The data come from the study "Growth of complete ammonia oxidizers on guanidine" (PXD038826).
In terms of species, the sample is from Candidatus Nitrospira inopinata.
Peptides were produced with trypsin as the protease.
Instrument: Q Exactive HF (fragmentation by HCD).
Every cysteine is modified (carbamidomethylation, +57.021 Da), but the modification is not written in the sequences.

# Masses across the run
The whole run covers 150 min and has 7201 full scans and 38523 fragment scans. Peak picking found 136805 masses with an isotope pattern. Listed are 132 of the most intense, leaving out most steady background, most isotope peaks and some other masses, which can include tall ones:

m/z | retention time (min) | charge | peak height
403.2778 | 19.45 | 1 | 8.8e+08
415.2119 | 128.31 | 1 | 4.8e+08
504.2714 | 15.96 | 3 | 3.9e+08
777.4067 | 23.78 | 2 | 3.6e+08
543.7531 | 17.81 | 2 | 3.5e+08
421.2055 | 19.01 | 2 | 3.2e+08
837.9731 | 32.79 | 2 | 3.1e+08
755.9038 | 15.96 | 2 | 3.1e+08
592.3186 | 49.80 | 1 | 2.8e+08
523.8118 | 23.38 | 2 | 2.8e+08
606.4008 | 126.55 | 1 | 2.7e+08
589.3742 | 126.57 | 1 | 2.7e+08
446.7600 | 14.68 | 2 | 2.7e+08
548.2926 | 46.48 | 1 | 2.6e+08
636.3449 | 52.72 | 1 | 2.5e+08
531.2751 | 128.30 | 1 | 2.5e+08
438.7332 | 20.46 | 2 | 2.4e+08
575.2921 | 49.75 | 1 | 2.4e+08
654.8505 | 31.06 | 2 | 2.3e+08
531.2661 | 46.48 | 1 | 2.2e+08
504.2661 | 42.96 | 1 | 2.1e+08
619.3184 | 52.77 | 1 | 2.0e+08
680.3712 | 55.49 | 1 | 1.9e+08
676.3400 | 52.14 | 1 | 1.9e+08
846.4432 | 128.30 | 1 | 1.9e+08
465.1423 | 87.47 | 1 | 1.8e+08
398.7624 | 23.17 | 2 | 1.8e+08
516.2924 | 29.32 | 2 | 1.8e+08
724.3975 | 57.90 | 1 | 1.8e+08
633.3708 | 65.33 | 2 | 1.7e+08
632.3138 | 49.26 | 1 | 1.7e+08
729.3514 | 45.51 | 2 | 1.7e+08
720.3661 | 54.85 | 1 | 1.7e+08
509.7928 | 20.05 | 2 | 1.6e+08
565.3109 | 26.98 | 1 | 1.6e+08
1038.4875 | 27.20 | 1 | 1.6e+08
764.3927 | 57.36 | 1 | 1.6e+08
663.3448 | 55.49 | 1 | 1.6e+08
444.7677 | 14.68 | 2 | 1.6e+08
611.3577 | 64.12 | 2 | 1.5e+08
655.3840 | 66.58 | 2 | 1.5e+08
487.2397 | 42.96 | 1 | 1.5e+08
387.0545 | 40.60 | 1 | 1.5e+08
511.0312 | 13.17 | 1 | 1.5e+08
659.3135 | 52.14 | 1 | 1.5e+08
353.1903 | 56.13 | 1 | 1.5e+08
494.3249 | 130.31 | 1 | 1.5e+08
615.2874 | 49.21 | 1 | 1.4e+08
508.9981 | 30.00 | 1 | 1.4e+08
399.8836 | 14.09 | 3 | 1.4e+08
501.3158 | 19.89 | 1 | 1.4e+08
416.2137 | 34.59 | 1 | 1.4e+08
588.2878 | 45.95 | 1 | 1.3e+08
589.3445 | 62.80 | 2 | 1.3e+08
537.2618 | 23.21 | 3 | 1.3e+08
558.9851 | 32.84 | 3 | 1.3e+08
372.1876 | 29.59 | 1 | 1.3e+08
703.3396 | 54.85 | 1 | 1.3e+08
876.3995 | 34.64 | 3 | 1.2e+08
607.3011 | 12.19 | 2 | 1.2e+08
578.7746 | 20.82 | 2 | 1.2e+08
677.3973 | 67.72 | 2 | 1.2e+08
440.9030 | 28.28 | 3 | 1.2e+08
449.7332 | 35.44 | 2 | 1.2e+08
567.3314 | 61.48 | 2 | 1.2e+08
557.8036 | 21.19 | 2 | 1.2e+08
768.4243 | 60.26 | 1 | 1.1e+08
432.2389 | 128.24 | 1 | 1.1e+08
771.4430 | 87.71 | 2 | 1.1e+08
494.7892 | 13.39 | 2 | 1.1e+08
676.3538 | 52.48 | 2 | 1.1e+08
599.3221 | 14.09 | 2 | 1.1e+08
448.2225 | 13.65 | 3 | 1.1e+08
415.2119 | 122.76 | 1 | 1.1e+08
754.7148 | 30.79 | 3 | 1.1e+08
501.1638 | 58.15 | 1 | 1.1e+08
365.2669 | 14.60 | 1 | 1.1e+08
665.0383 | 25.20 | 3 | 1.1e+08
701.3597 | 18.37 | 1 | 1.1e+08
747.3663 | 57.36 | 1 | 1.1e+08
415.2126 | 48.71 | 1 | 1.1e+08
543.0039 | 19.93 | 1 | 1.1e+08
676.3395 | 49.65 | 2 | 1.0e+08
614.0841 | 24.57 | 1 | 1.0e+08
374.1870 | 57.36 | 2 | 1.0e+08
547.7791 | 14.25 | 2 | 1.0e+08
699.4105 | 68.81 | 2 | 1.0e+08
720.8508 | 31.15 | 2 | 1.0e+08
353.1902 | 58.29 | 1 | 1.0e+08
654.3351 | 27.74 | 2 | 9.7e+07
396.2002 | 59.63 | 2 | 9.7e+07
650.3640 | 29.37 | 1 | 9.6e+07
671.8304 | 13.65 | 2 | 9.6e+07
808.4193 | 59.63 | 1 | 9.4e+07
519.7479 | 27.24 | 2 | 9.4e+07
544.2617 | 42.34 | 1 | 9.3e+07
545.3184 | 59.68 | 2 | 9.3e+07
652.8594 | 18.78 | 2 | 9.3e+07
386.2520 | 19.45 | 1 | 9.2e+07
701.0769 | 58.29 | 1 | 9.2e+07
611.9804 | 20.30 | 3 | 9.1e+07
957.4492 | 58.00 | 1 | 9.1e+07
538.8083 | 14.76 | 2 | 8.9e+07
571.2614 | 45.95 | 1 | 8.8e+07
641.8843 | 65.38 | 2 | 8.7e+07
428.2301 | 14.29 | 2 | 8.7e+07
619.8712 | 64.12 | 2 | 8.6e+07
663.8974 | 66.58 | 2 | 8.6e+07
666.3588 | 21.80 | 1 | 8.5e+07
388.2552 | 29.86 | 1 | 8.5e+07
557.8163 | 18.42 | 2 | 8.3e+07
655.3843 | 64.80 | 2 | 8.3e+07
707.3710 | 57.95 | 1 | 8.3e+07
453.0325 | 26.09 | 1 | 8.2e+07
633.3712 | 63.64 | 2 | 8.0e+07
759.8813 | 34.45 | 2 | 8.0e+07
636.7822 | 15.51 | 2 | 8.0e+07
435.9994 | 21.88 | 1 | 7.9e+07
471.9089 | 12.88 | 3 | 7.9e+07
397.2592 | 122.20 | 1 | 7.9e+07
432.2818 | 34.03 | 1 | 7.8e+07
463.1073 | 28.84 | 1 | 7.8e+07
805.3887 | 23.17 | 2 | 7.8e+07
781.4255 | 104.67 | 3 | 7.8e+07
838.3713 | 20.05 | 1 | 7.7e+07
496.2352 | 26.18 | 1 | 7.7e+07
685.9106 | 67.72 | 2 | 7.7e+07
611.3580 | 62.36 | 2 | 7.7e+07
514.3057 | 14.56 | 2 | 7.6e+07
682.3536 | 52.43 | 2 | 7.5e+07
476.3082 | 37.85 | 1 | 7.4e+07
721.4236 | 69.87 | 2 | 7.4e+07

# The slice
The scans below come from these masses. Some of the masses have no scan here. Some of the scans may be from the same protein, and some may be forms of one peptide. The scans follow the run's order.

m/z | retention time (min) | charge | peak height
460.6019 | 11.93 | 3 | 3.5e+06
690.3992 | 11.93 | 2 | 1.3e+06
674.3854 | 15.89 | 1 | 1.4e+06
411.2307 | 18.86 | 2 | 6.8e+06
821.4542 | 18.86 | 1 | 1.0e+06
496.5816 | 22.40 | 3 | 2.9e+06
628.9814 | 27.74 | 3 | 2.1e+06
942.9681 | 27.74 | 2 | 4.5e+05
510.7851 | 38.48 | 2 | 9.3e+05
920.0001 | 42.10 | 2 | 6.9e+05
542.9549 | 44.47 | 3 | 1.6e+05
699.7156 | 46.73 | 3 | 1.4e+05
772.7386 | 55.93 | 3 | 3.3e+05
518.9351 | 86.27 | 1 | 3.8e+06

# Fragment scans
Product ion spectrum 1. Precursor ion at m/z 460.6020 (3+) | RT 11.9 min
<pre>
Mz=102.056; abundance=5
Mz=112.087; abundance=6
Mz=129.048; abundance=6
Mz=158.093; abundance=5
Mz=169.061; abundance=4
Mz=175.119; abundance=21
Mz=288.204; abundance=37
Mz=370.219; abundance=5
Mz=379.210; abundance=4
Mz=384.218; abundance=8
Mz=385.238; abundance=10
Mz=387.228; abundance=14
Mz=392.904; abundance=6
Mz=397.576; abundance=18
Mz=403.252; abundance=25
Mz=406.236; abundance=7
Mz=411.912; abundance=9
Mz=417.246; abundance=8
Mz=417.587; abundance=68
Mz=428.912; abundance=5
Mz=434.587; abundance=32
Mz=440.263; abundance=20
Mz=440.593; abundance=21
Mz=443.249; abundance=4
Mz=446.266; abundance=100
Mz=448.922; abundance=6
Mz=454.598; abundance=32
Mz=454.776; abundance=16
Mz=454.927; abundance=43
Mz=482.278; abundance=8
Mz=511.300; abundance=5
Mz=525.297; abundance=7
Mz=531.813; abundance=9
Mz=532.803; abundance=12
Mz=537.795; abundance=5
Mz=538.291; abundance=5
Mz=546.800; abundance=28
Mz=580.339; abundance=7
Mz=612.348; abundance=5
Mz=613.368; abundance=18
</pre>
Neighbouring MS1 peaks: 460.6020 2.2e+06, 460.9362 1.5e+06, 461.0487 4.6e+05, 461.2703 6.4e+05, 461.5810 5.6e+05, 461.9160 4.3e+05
Identified fragments: y1 +R 175.119; y2 +L 288.204; y3 +E 417.246; y5 +PV 613.368; y6(2+) +R 385.238; y10(3+) 417.587; b6(2+) 384.218; b8(2+) +PV 482.278; b9(2+) +E 546.800; y1-17 158.093; y7-17(2+) 454.776; b2-18 169.061; b9-18(2+) 537.795; b9-17(2+) 538.291; a1 102.056; p-18(3+) 454.598; p-17(3+) 454.927; R-17 immonium 112.087
ID: EGPK[Carbamyl]RRPVELR
P(correct): 0.70
Could also be: [Carbamyl]-EGPKRRPVELR [0.15]
The site of the modification is ambiguous.
Source protein: Glutamate synthase [NADPH] small chain (gltD, A0A0S4KYR9, Candidatus Nitrospira)

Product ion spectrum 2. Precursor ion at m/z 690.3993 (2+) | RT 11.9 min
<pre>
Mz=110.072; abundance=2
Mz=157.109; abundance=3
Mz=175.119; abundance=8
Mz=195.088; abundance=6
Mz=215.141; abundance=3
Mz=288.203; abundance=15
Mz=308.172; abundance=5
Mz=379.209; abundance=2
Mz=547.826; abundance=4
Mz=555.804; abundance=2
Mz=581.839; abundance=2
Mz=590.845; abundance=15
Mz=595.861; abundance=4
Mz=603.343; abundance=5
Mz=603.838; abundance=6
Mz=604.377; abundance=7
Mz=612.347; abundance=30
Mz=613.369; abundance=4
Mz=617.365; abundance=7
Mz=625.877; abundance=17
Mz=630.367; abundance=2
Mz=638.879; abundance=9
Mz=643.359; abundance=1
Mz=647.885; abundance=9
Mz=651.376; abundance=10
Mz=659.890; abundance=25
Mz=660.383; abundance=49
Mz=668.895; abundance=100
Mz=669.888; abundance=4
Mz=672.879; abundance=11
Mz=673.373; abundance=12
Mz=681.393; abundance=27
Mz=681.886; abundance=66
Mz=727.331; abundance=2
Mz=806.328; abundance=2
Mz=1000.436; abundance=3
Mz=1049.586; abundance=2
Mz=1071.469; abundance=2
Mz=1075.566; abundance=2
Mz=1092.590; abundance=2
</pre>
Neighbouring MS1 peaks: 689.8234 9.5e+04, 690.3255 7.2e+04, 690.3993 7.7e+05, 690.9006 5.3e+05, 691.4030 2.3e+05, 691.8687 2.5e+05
Identified fragments: y1 +R 175.119; y2 +L 288.203; y5 +PVE 613.369; y10(2+) 625.877; b9 1092.590; b10(2+) +L 603.343; y1-18 157.109; y10-17(2+) 617.365; b9-17 1075.566; p-18(2+) 681.393; p-17(2+) 681.886
ID: EGPK[Carbamyl]RRPVELR
P(correct): 0.35
Source protein: Glutamate synthase [NADPH] small chain (gltD, A0A0S4KYR9, Candidatus Nitrospira), if the peptide is right

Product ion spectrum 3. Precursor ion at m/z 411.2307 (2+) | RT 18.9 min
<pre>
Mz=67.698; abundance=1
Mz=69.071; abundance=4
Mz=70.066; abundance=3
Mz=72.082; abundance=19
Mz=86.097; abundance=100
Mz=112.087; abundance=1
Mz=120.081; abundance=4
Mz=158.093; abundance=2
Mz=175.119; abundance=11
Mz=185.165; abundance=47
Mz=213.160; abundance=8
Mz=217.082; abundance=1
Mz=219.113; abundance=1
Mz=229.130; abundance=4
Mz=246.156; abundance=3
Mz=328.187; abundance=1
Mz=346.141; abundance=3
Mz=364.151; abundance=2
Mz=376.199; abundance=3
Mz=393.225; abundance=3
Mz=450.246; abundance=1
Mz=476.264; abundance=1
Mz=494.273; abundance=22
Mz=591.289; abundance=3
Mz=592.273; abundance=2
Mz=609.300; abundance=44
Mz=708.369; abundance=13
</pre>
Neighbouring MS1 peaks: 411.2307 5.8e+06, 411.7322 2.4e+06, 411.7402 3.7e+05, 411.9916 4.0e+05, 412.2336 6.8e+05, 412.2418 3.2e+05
Identified fragments: y1 +R 175.119; y2 +A 246.156; y3 +F 393.225; y4 +T 494.273; y5 +D 609.300; y6 +V 708.369; b2 +IV 213.160; b3 +D 328.187; y1-17 158.093; y2-17 229.130; y3-17 376.199; y4-18 476.264; y5-18 591.289; y5-17 592.273; a2 185.165; internal DT 217.082; internal FA 219.113; internal DTF-18 346.141; internal DTF 364.151; V immonium 72.082; L/I immonium 86.097; R-17 immonium 112.087; F immonium 120.081
ID: IVDTFAR
P(correct): 0.99
Source protein: GTP cyclohydrolase 1 (folE, A0A0S4KRI1, Candidatus Nitrospira)

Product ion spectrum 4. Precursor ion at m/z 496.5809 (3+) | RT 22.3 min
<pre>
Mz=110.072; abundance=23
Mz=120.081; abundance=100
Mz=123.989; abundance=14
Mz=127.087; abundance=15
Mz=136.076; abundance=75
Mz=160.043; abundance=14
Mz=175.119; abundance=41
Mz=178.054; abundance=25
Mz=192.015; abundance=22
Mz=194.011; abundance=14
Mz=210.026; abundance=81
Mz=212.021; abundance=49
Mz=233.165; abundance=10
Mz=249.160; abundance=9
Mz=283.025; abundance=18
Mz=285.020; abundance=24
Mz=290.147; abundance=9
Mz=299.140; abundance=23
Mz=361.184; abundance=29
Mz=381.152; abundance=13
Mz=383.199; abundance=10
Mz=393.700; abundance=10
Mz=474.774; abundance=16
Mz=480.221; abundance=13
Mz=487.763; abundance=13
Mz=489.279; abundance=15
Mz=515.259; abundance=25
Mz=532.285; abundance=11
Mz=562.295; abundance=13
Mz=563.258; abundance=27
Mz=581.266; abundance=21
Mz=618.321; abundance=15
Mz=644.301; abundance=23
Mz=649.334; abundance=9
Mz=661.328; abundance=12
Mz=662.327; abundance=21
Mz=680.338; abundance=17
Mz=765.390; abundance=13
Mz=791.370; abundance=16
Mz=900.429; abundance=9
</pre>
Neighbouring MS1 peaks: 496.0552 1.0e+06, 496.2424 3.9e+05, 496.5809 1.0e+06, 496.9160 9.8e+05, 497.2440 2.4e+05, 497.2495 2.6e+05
Identified fragments: no ion series assigned
ID: none found

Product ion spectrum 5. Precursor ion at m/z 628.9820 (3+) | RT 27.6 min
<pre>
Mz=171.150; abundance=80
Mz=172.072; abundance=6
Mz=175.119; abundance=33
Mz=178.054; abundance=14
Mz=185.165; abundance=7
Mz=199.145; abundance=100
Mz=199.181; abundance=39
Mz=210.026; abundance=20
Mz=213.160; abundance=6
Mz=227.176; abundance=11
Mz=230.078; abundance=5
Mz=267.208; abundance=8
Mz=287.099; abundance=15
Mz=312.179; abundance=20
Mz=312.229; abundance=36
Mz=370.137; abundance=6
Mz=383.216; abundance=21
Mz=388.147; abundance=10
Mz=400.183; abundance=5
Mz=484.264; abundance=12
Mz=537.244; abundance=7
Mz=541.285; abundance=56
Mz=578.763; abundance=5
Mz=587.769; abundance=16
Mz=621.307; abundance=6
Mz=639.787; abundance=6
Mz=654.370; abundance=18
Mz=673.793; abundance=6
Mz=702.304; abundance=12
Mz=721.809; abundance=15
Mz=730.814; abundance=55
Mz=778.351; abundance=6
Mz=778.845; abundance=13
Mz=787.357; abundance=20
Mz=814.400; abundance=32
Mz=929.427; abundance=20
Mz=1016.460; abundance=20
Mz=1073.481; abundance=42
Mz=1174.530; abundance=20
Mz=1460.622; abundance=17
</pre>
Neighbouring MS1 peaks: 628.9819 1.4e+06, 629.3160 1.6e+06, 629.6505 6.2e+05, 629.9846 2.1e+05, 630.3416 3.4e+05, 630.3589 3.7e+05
Identified fragments: y1 +R 175.119; y2 +H 312.179; y3 +A 383.216; y4 +T 484.264; y5 +G 541.285; y6 +L 654.370; y7 +C 814.400; y8 +D 929.427; y9 +S 1016.460; y10 +G 1073.481; y10(2+) 537.244; y11 +T 1174.530; y11(2+) 587.769; y13(2+) +GD 673.793; y14(2+) +G 702.304; y15 +G 1460.622; y15(2+) 730.814; y16(2+) +I 787.357; b2 +VV 199.145; b3 +I 312.229; y11-18(2+) 578.763; y15-18(2+) 721.809; y16-18(2+) 778.351; y16-17(2+) 778.845; a2 171.150; internal GGG 172.072; internal VI-28 185.165; internal II-28 199.181; internal VI 213.160; internal II 227.176; internal GGD 230.078; internal GGGD 287.099
ID: VVIIGGGDTGSDCLGTAHR
P(correct): 0.99
Source protein: Glutamate synthase [NADPH] small chain (gltD, A0A0S4KYR9, Candidatus Nitrospira)

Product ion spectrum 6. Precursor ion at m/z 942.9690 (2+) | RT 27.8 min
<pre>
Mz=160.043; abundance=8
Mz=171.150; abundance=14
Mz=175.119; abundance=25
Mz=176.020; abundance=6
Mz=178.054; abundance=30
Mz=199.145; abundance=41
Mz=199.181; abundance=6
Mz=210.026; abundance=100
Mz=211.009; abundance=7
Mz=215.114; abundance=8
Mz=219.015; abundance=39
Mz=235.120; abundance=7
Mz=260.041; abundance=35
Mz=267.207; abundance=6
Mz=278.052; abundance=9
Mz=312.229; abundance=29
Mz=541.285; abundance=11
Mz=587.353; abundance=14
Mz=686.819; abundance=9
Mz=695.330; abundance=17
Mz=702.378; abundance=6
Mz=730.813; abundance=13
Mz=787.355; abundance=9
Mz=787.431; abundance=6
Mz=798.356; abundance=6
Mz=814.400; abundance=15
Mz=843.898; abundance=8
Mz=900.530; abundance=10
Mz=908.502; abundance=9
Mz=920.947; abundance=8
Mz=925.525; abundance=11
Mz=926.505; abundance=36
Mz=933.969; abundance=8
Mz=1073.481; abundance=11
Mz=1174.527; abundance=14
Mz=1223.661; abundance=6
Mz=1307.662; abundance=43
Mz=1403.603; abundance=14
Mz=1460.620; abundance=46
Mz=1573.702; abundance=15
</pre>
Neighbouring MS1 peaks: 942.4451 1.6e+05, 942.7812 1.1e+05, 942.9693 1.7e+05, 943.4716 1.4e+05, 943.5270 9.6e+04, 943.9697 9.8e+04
Same neutral mass as scan 5, at another charge and at about the same time. The peaks in common include scan 5's y1, y5, y7, y10, y11, y15, y15(2+) and y16(2+).
Identified fragments: y1 +R 175.119; y5 541.285; y7 +CL 814.400; y10 +GSD 1073.481; y11 +T 1174.527; y14 +GGD 1403.603; y15 +G 1460.620; y15(2+) 730.813; y16 +I 1573.702; y16(2+) 787.355; y17(2+) +I 843.898; b2 +VV 199.145; b3 +I 312.229; a2 171.150; p-18(2+) 933.969
ID: VVIIGGGDTGSDCLGTAHR
P(correct): 0.99
Source protein: Glutamate synthase [NADPH] small chain (gltD, A0A0S4KYR9, Candidatus Nitrospira)

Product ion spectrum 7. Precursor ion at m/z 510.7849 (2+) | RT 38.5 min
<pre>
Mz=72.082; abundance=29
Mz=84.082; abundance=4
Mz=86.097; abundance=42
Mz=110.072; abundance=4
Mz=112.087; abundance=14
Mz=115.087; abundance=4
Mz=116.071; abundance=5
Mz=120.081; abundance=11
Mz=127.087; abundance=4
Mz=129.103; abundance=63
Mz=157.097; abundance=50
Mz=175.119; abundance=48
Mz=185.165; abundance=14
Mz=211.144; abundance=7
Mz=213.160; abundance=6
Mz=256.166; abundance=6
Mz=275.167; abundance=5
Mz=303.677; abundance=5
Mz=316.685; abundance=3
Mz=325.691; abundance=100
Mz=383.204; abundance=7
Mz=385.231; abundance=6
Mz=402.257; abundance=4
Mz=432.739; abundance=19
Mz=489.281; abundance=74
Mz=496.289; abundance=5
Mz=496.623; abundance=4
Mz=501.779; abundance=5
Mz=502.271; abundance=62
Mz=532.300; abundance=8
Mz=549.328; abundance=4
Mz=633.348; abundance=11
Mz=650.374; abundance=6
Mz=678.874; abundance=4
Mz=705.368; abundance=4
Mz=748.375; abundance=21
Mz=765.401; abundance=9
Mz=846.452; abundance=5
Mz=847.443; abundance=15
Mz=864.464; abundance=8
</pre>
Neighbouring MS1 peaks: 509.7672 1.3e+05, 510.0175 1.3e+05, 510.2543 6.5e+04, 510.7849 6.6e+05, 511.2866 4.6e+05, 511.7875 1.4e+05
Identified fragments: y1 +R 175.119; y3 +AR 402.257; y4 +F 549.328; y4(2+) 275.167; y5 +T 650.374; y5(2+) 325.691; y6 +D 765.401; y6(2+) 383.204; y7 +V 864.464; y7(2+) 432.739; b1 +[Carbamyl]-I 157.097; b2 +V 256.166; b7 846.452; y3-17 385.231; y4-17 532.300; y5-17 633.348; y5-18(2+) 316.685; y6-17 748.375; y7-17 847.443; a1 129.103; p-18(2+) 501.779; p-17(2+) 502.271; V immonium 72.082; L/I immonium 86.097; R-17 immonium 112.087; F immonium 120.081
ID: [Carbamyl]-IVDTFARR
P(correct): 0.85
Source protein: GTP cyclohydrolase 1 (folE, A0A0S4KRI1, Candidatus Nitrospira)

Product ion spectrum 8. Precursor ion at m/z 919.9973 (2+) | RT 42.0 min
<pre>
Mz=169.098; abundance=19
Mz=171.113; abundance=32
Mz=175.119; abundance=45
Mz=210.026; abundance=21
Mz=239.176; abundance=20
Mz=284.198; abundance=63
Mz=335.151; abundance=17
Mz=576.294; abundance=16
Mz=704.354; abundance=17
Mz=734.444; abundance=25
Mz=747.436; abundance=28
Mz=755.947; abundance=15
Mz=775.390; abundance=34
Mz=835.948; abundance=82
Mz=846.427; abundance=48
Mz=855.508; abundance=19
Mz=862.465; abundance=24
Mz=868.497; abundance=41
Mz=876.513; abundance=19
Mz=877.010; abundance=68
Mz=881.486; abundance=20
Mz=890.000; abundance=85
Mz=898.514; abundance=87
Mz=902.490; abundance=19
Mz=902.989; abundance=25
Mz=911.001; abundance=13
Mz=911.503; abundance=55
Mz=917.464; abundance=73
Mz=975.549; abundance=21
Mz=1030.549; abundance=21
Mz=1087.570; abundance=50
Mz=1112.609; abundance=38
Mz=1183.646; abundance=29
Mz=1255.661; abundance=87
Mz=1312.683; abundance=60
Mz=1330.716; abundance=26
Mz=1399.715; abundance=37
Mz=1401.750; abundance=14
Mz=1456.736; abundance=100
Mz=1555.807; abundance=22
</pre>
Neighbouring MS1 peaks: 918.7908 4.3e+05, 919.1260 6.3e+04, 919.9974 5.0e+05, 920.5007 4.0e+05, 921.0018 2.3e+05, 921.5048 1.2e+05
Identified fragments: y1 +R 175.119; y2 +C 335.151; y4 +QL 576.294; y5 +Q 704.354; y6 +A 775.390; y7 +A 846.427; y8 +A 917.464; y9 +L 1030.549; y10 +G 1087.570; y12 +PA 1255.661; y13 +G 1312.683; y14 +S 1399.715; y15 +G 1456.736; y16 +V 1555.807; b2 +VA 171.113; b3 +I 284.198; p-18(2+) 911.001; internal PA 169.098
ID: VAIVGSGPAGLAAAQQLCR
P(correct): 0.90
Source protein: Glutamate synthase [NADPH] small chain (gltD, A0A0S4KYR9, Candidatus Nitrospira)

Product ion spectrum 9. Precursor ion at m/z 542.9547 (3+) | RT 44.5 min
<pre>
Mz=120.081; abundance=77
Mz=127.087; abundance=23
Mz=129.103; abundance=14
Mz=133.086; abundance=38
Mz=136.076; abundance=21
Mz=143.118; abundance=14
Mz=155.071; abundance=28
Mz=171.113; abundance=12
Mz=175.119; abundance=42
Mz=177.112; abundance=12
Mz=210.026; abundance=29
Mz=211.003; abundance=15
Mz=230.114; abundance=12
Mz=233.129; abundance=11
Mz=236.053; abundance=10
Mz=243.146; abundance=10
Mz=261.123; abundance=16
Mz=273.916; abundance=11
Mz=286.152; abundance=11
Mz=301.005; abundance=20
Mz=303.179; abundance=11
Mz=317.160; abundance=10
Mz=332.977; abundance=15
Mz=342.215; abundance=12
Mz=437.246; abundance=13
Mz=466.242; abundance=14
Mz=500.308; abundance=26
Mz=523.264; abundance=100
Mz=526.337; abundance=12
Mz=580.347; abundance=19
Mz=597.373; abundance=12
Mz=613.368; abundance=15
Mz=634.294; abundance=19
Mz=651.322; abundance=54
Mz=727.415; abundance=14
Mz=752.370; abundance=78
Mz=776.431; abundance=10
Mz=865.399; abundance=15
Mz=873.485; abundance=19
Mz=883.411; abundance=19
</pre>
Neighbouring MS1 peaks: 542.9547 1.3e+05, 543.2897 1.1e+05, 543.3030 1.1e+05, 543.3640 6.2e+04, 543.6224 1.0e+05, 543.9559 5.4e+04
Identified fragments: y1 +R 175.119; y2 +Q 303.179; y3 +Y 466.242; y4 +G 523.264; y5 +Q 651.322; y6 +T 752.370; y7 +M 883.411; b2 +VA 171.113; b3 +K[Carbamyl] 342.215; b5 +AL 526.337; b6 +A 597.373; y2-17 286.152; y5-17 634.294; y7-18 865.399; b6-17 580.347; b7-17 727.415; a2 143.118; internal TQ 230.114; internal AK[Carbamyl] 243.146; F immonium 120.081; Y immonium 136.076
ID: VAK[Carbamyl]ALAFMTQGYQR
P(correct): 0.80
Could also be: [Carbamyl]-VAKALAFMTQGYQR [0.10]
The site of the modification is ambiguous.
Source protein: GTP cyclohydrolase 1 (folE, A0A0S4KRI1, Candidatus Nitrospira)

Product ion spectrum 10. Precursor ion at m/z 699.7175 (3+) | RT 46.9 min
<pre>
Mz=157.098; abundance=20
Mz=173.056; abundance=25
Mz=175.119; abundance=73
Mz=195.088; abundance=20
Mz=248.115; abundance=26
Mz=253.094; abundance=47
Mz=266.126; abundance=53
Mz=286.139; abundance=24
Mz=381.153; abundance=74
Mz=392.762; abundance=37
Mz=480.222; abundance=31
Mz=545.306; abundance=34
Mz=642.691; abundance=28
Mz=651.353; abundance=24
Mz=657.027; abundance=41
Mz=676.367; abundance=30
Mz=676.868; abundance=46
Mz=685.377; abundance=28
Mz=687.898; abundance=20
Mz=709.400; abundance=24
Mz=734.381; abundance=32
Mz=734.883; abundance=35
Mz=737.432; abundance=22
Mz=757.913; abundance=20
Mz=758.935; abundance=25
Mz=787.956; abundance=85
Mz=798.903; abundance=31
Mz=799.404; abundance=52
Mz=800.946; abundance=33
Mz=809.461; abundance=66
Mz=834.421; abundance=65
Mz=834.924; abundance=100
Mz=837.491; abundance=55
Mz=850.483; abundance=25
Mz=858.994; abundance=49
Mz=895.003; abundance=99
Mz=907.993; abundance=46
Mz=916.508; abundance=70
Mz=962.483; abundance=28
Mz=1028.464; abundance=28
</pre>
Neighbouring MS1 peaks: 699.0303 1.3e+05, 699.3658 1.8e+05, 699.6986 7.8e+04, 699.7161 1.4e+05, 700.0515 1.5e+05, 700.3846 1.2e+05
Identified fragments: y1 +R 175.119; y7(2+) 392.762; y12(2+) 709.400; y13(2+) +V 758.935; y14(2+) +T 809.461; y15(2+) +V 858.994; y16(2+) +D 916.508; y17(3+) +H 657.027; b3 +AGH 266.126; b4 +D 381.153; b5 +V 480.222; y14-17(2+) 800.946; y15-17(2+) 850.483; y16-17(2+) 907.993; b3-18 248.115
ID: AGHDVTVFEK[Carbamyl]ADRIGGLLR
P(correct): 0.35
Source protein: Glutamate synthase [NADPH] small chain (gltD, A0A0S4KYR9, Candidatus Nitrospira), if the peptide is right

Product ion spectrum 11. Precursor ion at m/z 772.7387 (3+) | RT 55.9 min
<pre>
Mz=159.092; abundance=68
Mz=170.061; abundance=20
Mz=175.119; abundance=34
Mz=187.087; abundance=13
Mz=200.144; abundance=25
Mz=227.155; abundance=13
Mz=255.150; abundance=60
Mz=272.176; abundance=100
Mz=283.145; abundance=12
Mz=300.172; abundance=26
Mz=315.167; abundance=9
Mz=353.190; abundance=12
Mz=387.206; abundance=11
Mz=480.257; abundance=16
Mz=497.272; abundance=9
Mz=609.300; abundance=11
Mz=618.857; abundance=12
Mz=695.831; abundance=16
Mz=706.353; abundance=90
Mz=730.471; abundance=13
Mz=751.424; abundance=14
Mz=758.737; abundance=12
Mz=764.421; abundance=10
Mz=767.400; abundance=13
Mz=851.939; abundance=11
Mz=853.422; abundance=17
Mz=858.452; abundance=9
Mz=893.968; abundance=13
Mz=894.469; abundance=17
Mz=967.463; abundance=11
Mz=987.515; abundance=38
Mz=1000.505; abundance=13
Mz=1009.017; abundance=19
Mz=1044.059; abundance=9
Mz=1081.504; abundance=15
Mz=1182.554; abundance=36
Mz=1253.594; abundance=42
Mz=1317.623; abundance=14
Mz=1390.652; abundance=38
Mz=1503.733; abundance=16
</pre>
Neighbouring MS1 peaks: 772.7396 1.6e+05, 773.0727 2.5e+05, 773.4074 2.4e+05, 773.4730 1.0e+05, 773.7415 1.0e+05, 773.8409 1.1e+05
Identified fragments: y1 +R 175.119; y4 +FTG 480.257; y5 +E 609.300; y6 +P 706.353; y7 +F 853.422; y8 +N 967.463; y9 +N 1081.504; y10 +T 1182.554; y11 +A 1253.594; y12 +H 1390.652; y12(2+) 695.831; y13 +L 1503.733; y18(2+) 1009.017; b2 +WL 300.172; b3 +S 387.206; y18-17(2+) 1000.505; a2 272.176; W immonium 159.092
ID: WLSALK[Carbamyl]ALHATNNFPEFTGR
P(correct): 0.65
Source protein: Glutamate synthase [NADPH] small chain (gltD, A0A0S4KYR9, Candidatus Nitrospira), if the peptide is right

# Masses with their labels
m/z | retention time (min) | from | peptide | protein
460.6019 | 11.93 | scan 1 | EGPK[Carbamyl]RRPVELR (site uncertain) | gltD
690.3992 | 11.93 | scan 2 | EGPK[Carbamyl]RRPVELR (only a guess) | gltD, if the peptide is right
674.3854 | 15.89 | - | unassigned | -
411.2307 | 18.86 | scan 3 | IVDTFAR | folE
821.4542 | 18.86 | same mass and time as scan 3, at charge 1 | IVDTFAR | folE
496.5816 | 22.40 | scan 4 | unassigned | -
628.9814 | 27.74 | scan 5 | VVIIGGGDTGSDCLGTAHR | gltD
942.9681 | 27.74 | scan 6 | VVIIGGGDTGSDCLGTAHR | gltD
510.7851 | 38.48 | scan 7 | [Carbamyl]-IVDTFARR | folE
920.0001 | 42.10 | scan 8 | VAIVGSGPAGLAAAQQLCR | gltD
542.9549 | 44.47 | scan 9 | VAK[Carbamyl]ALAFMTQGYQR (site uncertain) | folE
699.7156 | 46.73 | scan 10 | AGHDVTVFEK[Carbamyl]ADRIGGLLR (only a guess) | gltD, if the peptide is right
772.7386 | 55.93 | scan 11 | WLSALK[Carbamyl]ALHATNNFPEFTGR (uncertain) | gltD, if the peptide is right
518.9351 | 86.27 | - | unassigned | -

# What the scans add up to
- Scans 1, 5, 6 and 8: 3 peptides of Glutamate synthase [NADPH] small chain (gltD, A0A0S4KYR9, Candidatus Nitrospira). These scans cover residues 13-23, 148-166 and 287-305 of its 478 residues. Scans 2, 10 and 11 may belong here too.
- Scans 3, 7 and 9: 3 peptides of GTP cyclohydrolase 1 (folE, A0A0S4KRI1, Candidatus Nitrospira). These scans cover residues 56-69 and 129-136 of its 215 residues.